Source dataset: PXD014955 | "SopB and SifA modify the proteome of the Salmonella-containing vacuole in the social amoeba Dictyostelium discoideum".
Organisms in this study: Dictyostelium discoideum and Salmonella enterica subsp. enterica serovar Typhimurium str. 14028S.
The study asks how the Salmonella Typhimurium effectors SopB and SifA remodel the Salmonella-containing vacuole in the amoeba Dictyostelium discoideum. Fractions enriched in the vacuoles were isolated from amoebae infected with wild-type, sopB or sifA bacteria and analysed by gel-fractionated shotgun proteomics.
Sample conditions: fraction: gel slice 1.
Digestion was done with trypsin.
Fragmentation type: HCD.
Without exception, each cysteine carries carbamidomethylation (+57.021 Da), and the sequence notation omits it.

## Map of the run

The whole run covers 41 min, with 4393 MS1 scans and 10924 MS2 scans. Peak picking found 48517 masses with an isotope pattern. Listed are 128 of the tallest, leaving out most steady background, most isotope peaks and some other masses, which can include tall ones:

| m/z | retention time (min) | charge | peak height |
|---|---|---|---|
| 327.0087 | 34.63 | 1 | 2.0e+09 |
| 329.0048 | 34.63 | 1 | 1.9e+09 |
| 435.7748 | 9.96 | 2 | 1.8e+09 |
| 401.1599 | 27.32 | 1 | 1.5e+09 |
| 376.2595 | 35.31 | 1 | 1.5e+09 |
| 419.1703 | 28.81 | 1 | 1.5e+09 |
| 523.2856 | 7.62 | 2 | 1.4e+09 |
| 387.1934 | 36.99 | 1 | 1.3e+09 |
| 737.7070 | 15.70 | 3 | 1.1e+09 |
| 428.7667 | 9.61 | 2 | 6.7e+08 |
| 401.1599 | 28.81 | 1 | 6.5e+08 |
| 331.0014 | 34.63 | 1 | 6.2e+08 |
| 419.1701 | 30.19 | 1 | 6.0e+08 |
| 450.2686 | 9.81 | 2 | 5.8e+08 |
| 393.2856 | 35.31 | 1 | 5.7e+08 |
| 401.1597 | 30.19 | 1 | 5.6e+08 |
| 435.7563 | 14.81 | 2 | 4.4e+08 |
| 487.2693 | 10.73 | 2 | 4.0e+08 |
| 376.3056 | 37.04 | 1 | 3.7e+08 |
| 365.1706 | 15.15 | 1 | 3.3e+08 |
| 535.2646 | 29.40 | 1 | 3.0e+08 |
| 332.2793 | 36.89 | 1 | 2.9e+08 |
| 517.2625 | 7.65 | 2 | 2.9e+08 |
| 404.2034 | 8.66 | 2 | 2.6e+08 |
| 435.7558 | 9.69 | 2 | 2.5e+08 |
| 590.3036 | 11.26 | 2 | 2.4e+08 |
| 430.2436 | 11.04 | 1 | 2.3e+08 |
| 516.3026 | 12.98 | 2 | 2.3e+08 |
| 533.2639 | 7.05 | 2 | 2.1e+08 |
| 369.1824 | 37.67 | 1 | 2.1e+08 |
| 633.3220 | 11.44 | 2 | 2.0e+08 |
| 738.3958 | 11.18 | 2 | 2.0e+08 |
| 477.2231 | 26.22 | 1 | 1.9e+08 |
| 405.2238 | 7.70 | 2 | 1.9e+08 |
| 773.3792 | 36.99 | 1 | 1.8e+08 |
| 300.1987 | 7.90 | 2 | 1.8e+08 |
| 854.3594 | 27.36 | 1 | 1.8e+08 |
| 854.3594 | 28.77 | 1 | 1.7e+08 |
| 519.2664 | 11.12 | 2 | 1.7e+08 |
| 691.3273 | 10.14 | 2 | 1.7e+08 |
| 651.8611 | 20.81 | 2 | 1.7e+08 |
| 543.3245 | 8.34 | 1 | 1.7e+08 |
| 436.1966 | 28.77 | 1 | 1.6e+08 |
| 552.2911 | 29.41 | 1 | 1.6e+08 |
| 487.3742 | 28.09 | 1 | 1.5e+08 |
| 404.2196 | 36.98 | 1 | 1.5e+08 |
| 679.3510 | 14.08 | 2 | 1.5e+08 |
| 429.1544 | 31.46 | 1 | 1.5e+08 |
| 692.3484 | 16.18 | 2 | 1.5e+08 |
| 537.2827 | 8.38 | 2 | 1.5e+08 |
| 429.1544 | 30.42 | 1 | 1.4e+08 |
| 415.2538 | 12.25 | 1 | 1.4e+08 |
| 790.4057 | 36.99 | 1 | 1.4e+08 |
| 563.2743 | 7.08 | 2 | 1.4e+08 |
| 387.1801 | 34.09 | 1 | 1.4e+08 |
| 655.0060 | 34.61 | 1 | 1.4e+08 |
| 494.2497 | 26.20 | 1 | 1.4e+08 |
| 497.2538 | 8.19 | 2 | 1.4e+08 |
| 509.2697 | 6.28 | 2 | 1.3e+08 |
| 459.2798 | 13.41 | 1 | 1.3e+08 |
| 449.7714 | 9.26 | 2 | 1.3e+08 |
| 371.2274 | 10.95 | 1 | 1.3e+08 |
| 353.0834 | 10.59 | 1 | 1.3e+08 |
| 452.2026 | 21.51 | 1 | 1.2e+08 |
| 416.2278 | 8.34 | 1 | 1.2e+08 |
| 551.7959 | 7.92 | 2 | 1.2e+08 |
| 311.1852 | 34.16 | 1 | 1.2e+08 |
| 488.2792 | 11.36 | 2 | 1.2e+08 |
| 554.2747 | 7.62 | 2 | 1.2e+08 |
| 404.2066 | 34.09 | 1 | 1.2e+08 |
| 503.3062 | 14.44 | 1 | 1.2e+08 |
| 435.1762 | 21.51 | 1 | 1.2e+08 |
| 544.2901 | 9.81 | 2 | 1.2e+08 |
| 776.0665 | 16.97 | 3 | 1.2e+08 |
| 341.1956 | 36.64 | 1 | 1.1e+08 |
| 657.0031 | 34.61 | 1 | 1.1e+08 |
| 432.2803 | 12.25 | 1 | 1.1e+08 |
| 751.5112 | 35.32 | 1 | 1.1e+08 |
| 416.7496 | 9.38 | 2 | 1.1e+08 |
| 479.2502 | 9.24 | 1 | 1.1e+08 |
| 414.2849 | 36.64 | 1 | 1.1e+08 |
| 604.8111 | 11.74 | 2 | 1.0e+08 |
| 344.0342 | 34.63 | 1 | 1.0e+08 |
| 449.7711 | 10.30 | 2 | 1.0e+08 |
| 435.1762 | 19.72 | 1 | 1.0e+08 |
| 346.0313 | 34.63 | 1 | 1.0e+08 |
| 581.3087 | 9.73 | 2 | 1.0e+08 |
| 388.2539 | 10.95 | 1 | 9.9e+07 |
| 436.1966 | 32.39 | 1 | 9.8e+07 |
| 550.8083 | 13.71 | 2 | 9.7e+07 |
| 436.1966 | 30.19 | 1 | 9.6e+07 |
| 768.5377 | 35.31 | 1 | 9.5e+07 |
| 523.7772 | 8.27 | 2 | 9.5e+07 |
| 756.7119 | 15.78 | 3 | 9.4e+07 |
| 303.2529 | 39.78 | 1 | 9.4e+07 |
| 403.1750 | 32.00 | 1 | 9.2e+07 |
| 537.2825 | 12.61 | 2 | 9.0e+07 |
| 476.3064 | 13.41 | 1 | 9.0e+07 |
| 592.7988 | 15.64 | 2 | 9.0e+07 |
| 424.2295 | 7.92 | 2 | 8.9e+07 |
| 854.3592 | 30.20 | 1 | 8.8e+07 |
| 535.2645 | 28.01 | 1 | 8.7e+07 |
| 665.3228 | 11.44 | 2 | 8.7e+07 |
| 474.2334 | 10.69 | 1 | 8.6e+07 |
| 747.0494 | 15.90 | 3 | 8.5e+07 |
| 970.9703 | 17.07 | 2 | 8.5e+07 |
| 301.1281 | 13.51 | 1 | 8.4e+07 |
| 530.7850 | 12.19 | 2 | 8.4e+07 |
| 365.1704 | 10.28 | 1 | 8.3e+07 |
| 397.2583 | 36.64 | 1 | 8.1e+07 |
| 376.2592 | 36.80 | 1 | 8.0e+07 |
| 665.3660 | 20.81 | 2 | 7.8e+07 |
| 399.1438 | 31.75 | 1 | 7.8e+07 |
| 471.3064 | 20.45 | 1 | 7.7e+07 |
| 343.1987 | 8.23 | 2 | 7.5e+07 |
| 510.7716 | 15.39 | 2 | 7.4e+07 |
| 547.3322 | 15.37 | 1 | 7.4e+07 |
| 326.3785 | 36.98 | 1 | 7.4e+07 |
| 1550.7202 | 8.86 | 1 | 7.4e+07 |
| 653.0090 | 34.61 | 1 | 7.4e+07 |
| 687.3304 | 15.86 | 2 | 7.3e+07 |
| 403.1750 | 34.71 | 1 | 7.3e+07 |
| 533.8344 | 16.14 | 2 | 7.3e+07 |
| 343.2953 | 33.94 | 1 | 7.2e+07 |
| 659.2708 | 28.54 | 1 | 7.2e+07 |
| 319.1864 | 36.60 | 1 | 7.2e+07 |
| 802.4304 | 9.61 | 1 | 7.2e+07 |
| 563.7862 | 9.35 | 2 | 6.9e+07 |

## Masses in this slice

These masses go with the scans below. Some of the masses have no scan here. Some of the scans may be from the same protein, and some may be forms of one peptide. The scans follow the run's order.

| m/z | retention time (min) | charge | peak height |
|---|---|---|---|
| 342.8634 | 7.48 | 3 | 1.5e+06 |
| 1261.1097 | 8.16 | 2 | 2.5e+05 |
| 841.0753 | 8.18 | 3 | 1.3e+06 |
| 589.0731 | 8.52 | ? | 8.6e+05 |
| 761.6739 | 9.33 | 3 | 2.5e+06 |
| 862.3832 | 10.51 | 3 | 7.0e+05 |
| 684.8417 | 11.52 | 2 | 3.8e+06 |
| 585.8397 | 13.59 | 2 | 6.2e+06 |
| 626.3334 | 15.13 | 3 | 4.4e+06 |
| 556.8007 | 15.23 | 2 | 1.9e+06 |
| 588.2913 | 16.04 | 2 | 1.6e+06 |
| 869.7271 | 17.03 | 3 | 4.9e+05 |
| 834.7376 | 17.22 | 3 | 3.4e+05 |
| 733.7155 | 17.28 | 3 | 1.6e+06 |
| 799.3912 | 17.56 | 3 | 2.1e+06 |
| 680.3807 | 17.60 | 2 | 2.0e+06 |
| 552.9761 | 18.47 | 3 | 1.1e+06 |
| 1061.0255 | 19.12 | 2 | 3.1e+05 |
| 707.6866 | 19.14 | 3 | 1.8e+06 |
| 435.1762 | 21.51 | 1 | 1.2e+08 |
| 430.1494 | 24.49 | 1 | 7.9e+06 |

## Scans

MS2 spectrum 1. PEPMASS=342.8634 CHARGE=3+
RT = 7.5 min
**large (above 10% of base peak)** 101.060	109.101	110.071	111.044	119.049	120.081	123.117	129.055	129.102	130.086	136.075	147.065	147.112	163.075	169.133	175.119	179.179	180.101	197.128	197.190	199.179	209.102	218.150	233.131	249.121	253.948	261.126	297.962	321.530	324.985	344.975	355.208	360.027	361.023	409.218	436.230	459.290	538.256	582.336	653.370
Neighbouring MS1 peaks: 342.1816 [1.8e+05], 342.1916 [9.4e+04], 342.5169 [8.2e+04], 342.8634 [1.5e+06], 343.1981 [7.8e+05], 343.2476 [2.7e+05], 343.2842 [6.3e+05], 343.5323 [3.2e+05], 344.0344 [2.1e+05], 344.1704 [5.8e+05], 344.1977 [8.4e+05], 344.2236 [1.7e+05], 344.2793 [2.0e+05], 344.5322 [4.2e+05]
Peak labels: y6 at 653.370, imm. H at 110.071, a2 at 233.131, y1 at 147.112, y3 at 355.208, y1-H2O at 129.102, y5 at 582.336, parent-CH4SO^3+ at 321.530, b2 at 261.126, y1-NH3 at 130.086, y2 at 218.150, b2-CH4SO at 197.128, int ANIH at 436.230
Top candidate: IM(+15.99)IANIHAK (very high)

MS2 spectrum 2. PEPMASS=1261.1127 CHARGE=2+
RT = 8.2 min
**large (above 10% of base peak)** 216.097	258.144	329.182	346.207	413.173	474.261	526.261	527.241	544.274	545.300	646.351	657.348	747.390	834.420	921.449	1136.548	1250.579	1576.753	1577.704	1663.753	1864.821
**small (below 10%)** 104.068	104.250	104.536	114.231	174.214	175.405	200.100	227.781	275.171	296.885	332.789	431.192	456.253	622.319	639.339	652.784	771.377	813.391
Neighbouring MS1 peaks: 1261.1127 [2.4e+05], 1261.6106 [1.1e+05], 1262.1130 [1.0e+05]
Peak labels: y15 at 1576.753, b5 at 544.274, y3 at 346.207, y9 at 921.449, y12 at 1250.579, int NT at 216.097, y18 at 1864.821, b5-NH3 at 527.241, y8 at 834.420, y6 at 646.351, y11 at 1136.548, y5 at 545.300, y4 at 474.261, y7 at 747.390, b5-H2O at 526.261, b6 at 657.348, y2-NH3 at 258.144, b3 at 329.182, y16 at 1663.753, y2 at 275.171, int AQ at 200.100, b6-H2O at 639.339, y4-H2O at 456.253
Top candidate: INTSQINSSPTQNSQSSTTAQAQK (very high)

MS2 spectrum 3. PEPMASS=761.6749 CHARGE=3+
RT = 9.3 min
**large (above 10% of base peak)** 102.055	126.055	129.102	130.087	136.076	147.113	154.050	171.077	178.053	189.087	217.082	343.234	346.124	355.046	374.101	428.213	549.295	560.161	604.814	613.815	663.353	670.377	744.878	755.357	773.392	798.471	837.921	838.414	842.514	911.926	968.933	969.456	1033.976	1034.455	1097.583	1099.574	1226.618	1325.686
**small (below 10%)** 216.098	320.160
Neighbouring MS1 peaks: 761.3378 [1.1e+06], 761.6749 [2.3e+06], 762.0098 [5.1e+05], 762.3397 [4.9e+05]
Peak labels: b2 at 217.082, a2 at 189.087, y10^2+ at 549.295, y10 at 1097.583, y14^2+ at 773.392, y3 at 343.234, y6 at 670.377, y1 at 147.113, y1-H2O at 129.102, y11-H2O^2+ at 604.814, y11 at 1226.618, y7 at 798.471, imm. Y at 136.076, y15^2+ at 837.921, y1-NH3 at 130.087, b3 at 346.124, y12 at 1325.686, int PSDK at 428.213, y13^2+ at 744.878, y11^2+ at 613.815, y12^2+ at 663.353, imm. E at 102.055, y17^2+ at 968.933, int GYV at 320.160
Top candidate: SEEDM(+15.99)EGYVEPSDKPTEPVK as its M+1 isotope (very high)

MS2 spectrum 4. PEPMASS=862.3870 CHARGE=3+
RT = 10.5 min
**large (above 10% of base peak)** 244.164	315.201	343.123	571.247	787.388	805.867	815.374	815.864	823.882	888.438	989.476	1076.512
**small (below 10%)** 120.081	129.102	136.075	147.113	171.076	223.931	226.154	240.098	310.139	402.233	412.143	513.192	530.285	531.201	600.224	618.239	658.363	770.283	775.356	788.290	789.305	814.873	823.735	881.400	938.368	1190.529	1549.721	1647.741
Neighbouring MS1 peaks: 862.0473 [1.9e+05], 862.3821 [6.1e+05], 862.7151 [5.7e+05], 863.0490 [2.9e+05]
Peak labels: y15^2+ at 823.882, y2 at 244.164, y8 at 888.438, y15-NH3^2+ at 815.374, y7 at 787.388, int PPDFN at 571.247, y9 at 989.476, b4-H2O at 343.123, y10 at 1076.512, y3 at 315.201, int PPD at 310.139, y15-H2O^2+ at 814.873, y1 at 147.113, y4 at 402.233, b10 at 938.368, y2-H2O at 226.154, y1-H2O at 129.102, b6-H2O at 531.201, y14^2+ at 775.356, imm. F at 120.081, y14 at 1549.721, y5 at 530.285, b7-H2O at 618.239
Top candidate: DGSTSTSSTNPPDFNSTTEQQSAPK as its M+1 isotope (high)

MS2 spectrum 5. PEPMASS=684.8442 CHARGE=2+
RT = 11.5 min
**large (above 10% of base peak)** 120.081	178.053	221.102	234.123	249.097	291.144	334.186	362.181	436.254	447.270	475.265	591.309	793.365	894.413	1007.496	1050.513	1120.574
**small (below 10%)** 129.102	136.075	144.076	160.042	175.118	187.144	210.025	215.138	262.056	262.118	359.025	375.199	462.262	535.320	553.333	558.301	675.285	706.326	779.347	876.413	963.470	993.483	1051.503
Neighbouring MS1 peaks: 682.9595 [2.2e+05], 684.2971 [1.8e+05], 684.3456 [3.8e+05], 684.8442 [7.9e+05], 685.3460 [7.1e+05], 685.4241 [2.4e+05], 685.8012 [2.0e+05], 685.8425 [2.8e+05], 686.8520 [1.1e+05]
Peak labels: b2 at 249.097, b3 at 362.181, y8 at 894.413, y9 at 1007.496, y7 at 793.365, a4 at 447.270, a2 at 221.102, y10 at 1120.574, y5 at 591.309, b4 at 475.265, a3 at 334.186, y1 at 175.118, int IT at 215.138, int IT-CO at 187.144, b5-H2O at 558.301, y4 at 462.262
Top candidate: (-17.03)-QHLITSDESLSR (very high)

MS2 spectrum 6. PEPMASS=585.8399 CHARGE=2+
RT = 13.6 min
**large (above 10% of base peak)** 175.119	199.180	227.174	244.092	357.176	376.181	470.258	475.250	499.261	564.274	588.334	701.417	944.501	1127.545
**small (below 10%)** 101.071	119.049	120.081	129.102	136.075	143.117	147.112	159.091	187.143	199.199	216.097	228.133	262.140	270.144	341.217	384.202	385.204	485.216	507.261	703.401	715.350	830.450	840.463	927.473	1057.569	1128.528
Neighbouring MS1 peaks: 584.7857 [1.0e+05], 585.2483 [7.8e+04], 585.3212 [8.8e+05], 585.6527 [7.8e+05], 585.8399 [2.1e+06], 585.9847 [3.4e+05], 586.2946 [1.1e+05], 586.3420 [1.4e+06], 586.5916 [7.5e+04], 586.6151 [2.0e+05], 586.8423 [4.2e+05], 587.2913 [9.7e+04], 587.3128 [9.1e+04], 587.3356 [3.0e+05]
Peak labels: a2 at 199.180, y8 at 944.501, b2 at 227.174, y3 at 376.181, y4 at 475.250, y5 at 588.334, y6 at 701.417, b4 at 470.258, int INE at 357.176, int NE at 244.092, y7 at 830.450, int IN at 228.133, y1-H2O at 129.102, y1 at 147.112, int NE-CO at 216.097, y2 at 262.140, y8-NH3 at 927.473, b3 at 341.217
Top candidate: LINELLVNDK (very high)

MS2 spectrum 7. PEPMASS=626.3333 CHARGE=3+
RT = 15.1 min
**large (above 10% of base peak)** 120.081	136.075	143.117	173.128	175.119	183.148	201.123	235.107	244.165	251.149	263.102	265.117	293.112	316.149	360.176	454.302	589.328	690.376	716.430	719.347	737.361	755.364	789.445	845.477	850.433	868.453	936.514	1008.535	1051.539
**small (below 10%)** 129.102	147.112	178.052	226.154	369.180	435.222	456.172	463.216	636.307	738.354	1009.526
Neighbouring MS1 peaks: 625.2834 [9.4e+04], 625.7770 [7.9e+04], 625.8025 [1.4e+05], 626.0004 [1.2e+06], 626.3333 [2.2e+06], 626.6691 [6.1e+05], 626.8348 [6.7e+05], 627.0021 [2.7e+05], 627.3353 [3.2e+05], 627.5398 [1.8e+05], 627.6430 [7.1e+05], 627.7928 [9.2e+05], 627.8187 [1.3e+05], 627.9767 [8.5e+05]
Peak labels: y2 at 244.165, imm. Y at 136.075, y4 at 454.302, y6 at 716.430, b7-H2O at 737.361, y8 at 1008.535, b7 at 755.364, y7 at 845.477, b8 at 868.453, b2 at 251.149, b8-H2O at 850.433, y2-H2O at 226.154, y1-H2O at 129.102, int YEY at 456.172, y1 at 147.112, b7-H2O^2+ at 369.180, b6-H2O at 636.307
Top candidate: LHSNTTTIYEYVPIPK as its M+1 isotope (very high)

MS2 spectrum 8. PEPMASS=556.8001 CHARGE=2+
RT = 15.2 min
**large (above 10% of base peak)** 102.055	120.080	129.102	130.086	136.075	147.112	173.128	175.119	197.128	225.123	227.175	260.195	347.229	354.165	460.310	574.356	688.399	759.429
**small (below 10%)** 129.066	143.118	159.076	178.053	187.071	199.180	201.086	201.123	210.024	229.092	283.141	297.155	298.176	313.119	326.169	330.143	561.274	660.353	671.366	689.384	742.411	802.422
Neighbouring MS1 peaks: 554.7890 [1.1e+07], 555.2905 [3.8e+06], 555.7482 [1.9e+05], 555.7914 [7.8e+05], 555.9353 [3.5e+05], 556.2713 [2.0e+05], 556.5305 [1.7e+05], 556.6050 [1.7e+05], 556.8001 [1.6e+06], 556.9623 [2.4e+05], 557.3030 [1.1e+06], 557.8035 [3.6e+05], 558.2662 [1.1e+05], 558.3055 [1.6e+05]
Peak labels: a2 at 197.128, y1 at 147.112, b2 at 225.123, y3 at 347.229, imm. E at 102.055, y6 at 688.399, y7 at 759.429, y1-H2O at 129.102, b3 at 354.165, y5 at 574.356, y1-NH3 at 130.086, y2 at 260.195, y4 at 460.310, int LS-CO at 173.128, y6-NH3 at 671.366, int NN at 229.092, int EA at 201.086, int LS at 201.123, a3 at 326.169, y7-NH3 at 742.411
Top candidate: (-17.03)-QLEANNLSLK (very high)

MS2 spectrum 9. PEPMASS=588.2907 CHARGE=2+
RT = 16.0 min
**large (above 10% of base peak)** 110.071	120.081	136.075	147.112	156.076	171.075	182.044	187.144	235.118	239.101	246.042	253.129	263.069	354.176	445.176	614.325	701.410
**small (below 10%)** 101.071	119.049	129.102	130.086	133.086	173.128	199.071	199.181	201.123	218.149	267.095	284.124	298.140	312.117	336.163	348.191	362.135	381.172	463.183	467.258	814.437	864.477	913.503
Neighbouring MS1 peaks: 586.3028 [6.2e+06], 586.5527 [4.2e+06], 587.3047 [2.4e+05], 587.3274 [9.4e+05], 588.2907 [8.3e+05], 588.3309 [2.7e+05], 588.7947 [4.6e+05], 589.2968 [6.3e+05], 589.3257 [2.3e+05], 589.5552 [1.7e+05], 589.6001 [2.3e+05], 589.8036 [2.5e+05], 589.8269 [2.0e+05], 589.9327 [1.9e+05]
Peak labels: y2 at 253.129, b2 at 263.069, y1 at 156.076, y2-H2O at 235.118, b4-H2O at 445.176, y5 at 614.325, imm. F at 120.081, y3 at 354.176, imm. H at 110.071, y7 at 814.437, b3 at 362.135, int VT at 201.123, b2-CH4SO at 199.071, int VT-CO at 173.128, b4 at 463.183, b3-CH4SO at 298.140, y3-H2O at 336.163, y6-H2O^2+ at 348.191, y4 at 467.258, y8 at 913.503
Top candidate: DM(+15.99)VTVFLTPH (very high)

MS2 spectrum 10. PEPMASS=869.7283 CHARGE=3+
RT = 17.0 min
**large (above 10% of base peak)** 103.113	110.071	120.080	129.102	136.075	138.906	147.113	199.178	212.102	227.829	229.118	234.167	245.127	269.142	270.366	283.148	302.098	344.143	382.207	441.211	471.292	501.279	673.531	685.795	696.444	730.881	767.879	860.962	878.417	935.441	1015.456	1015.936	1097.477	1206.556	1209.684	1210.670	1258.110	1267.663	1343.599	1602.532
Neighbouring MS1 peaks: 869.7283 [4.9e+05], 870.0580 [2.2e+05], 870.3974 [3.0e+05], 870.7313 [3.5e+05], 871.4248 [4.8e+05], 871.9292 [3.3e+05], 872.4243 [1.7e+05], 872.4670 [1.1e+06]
Peak labels: imm. Y at 136.075, b3 at 344.143, y15^2+ at 878.417, y10 at 1206.556, y11 at 1343.599, y17^2+ at 1015.456, imm. H at 110.071, y1-H2O at 129.102, b2 at 229.118, y16^2+ at 935.441, int DDA at 302.098, y1 at 147.113, imm. F at 120.080
Top candidate: LDDAYCNPTTIHPFSTDTFTYK (high)

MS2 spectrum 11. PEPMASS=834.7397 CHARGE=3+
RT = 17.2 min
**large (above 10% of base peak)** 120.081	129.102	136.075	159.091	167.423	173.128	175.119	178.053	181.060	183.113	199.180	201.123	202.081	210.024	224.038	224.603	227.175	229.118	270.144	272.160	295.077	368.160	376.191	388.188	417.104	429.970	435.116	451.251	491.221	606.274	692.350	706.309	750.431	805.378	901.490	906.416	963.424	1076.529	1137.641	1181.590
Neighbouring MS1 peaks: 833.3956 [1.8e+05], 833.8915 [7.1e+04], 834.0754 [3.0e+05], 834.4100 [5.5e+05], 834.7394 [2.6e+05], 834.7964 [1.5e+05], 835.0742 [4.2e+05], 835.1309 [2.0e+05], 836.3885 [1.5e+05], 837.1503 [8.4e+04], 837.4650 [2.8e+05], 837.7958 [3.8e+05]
Peak labels: y8 at 906.416, y6 at 706.309, imm. F at 120.081, imm. Y at 136.075, a2 at 199.180, int TV at 201.123, b2 at 227.175, y3 at 376.191, y7 at 805.378, int TV-CO at 173.128, y1 at 175.119, b9 at 1076.529, int SN at 202.081, y4 at 491.221, int TV-H2O at 183.113, int GIT at 272.160
Top candidate: LLYGYDHTLFN(+0.98)SGITVNTDSNR as its M+1 isotope (low); LLYGYDHTLFNSGITVNTDSNR as its M+2 isotope (low)
Deamidation and a 13C precursor both add about 1 Da.

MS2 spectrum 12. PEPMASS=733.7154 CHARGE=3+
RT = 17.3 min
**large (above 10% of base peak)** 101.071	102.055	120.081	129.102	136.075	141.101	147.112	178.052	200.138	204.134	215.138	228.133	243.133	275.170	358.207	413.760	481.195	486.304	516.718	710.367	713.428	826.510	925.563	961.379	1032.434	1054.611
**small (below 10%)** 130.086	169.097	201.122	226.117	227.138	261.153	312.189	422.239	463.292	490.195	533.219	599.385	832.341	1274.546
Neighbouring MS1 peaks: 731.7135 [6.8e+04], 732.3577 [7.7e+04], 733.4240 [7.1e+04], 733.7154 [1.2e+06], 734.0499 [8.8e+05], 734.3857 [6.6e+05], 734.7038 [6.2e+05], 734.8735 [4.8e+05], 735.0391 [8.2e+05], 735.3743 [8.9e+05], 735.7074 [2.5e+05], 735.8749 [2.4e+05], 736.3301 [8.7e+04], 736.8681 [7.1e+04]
Peak labels: y3 at 358.207, y6 at 713.428, y1-H2O at 129.102, y7 at 826.510, b10 at 1032.434, b9 at 961.379, imm. E at 102.055, int LN at 228.133, y1 at 147.112, y9 at 1054.611, int LE at 243.133, y7^2+ at 413.760, imm. Q at 101.071, y4 at 486.304, int LN-CO at 200.138, int LE-CO at 215.138, a2 at 141.101, y8^2+ at 463.292, y5 at 599.385, int PQ at 226.117, y2 at 261.153, y1-NH3 at 130.086, b8 at 832.341, b2 at 169.097, b12 at 1274.546
Top candidate: APQSM(+15.99)SVDEALEVLNLKPNK (very high)

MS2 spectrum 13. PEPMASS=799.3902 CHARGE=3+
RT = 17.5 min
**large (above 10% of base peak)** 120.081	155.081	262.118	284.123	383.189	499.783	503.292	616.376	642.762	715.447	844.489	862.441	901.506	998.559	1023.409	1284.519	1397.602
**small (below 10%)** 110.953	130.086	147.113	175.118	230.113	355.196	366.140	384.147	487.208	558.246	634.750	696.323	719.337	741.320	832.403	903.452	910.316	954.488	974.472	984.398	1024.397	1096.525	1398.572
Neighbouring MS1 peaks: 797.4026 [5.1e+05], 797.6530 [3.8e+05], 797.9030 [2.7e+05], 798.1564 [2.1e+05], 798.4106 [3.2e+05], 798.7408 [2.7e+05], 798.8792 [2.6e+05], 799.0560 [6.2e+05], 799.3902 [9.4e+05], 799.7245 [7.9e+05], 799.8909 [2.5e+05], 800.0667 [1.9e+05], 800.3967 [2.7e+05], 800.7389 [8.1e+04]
Peak labels: y10 at 998.559, b12 at 1284.519, y5 at 503.292, y10^2+ at 499.783, y6 at 616.376, imm. F at 120.081, int PGE at 284.123, b2 at 262.118, y9 at 901.506, b12^2+ at 642.762, y7 at 715.447, int DIPG at 383.189, b13 at 1397.602, int PG at 155.081, y8 at 844.489, y1 at 175.118
Top candidate: FNINDHQDGGADIPGEVIGSALR as its M+1 isotope (very high)

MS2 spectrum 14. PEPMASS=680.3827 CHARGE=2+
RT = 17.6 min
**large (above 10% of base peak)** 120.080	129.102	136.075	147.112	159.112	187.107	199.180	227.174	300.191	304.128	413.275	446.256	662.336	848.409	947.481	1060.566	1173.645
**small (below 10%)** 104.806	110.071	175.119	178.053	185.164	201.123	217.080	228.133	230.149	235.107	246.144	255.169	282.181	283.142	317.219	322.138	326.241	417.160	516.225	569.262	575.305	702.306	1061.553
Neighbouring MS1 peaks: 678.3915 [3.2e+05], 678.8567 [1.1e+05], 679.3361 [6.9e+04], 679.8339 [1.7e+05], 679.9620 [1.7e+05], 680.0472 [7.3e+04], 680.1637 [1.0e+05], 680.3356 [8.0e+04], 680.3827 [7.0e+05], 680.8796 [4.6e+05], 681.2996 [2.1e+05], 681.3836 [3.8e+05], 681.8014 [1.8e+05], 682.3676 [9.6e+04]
Peak labels: b3 at 300.191, b2 at 187.107, y7 at 848.409, a2 at 159.112, y8 at 947.481, y6 at 662.336, int LL-CO at 199.180, b4 at 413.275, y9 at 1060.566, int LL at 227.174, y1 at 147.112, y10 at 1173.645, y4 at 446.256, y1-H2O at 129.102, y3 at 317.219, int VLL at 326.241, int SEEA at 417.160, y5 at 575.305, int SE at 217.080, b3-H2O at 282.181
Top candidate: SVLLVWSEEAVK (very high)

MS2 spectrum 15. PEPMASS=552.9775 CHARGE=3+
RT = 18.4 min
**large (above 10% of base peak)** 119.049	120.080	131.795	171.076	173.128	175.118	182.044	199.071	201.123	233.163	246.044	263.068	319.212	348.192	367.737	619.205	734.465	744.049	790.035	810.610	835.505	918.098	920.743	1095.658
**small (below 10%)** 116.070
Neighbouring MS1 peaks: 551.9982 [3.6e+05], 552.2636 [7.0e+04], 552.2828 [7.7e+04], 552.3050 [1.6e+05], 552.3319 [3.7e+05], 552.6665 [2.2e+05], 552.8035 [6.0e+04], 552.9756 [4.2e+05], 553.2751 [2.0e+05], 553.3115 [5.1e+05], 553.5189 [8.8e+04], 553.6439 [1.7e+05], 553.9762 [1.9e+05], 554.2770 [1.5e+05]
Relative to scan 9, the neutral mass is about 481.34 Da heavier. Shared peaks include that scan's b2. Shifted by that mass: scan 9's y2 to 734.465 (y6 here), y3 to 835.505 (y7 here), y5 to 1095.658 (y9 here).
Peak labels: y6 at 734.465, y6^2+ at 367.737, int VT-CO at 173.128, int VT at 201.123, imm. F at 120.080, b2 at 263.068, y9 at 1095.658, y7 at 835.505, b2-CH4SO at 199.071, y1 at 175.118, int TVF at 348.192, y5^2+ at 319.212
Top candidate: DM(+15.99)VTVFLTPHIVLR (high)

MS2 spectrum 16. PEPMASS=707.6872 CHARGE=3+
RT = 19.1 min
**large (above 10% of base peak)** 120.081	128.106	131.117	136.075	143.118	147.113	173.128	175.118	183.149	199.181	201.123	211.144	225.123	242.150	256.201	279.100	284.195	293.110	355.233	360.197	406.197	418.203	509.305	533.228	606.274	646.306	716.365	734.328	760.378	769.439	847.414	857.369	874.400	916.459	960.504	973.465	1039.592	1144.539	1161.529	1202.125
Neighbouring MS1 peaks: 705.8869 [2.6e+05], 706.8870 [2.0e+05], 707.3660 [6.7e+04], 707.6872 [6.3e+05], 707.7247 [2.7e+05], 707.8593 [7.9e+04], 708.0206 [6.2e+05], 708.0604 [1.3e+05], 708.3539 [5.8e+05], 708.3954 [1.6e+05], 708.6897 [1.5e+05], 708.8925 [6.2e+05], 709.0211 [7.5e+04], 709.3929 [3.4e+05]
Peak labels: y7 at 874.400, imm. Y at 136.075, b7 at 847.414, y10 at 1161.529, b6 at 734.328, y3 at 418.203, y4 at 533.228, b2 at 242.150, y5 at 646.306, y1 at 175.118, int LS at 201.123, y8 at 973.465, y7-NH3 at 857.369, int LS-CO at 173.128, b2-NH3 at 225.123, b8 at 960.504, int YEL at 406.197, int YE at 293.110, y10-NH3 at 1144.539
Top candidate: IQEAYELLSTVNNIDNER (very high)

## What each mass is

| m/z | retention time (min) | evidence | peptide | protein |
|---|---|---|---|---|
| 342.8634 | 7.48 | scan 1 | IM(+15.99)IANIHAK | dnajc13 |
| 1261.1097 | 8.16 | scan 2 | INTSQINSSPTQNSQSSTTAQAQK | dnajc13 |
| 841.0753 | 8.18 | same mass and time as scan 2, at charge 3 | INTSQINSSPTQNSQSSTTAQAQK | dnajc13 |
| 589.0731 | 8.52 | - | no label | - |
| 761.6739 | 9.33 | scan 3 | SEEDM(+15.99)EGYVEPSDKPTEPVK as its M+1 isotope | dnajc13 |
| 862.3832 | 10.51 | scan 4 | DGSTSTSSTNPPDFNSTTEQQSAPK as its M+1 isotope | dnajc13 |
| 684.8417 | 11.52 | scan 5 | (-17.03)-QHLITSDESLSR | dnajc13 |
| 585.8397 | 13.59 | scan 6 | LINELLVNDK | dnajc13 |
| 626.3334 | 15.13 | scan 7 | LHSNTTTIYEYVPIPK as its M+1 isotope | dnajc13 |
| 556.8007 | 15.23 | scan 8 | (-17.03)-QLEANNLSLK | dnajc13 |
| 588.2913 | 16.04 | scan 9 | DM(+15.99)VTVFLTPH | dnajc13 |
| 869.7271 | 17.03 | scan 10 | LDDAYCNPTTIHPFSTDTFTYK | dnajc13 |
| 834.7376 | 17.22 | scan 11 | LLYGYDHTLFN(+0.98)SGITVNTDSNR as its M+1 isotope (uncertain) | dnajc13 |
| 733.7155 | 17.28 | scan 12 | APQSM(+15.99)SVDEALEVLNLKPNK | dnajc13 |
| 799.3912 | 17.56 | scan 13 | FNINDHQDGGADIPGEVIGSALR as its M+1 isotope | dnajc13 |
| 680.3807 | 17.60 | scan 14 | SVLLVWSEEAVK | dnajc13 |
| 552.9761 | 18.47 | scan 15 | DM(+15.99)VTVFLTPHIVLR | dnajc13 |
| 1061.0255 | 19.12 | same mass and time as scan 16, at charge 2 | IQEAYELLSTVNNIDNER | dnajc13 |
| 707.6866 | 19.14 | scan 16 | IQEAYELLSTVNNIDNER | dnajc13 |
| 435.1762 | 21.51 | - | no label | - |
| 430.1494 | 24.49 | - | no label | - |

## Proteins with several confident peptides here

- Scans 1, 2, 3, 4, 5, 6, 7, 8, 9, 10, 11, 12, 13, 14, 15 and 16: 16 peptides of J domain-containing protein (dnajc13, Q54LZ3). These scans cover residues 1207-1218, 1280-1295, 1335-1366, 1406-1423, 1461-1470, 1557-1581, 1602-1624, 1638-1647, 1699-1729, 1743-1762, 1873-1896, 1933-1946 and 1993-2014 of its 2592 residues.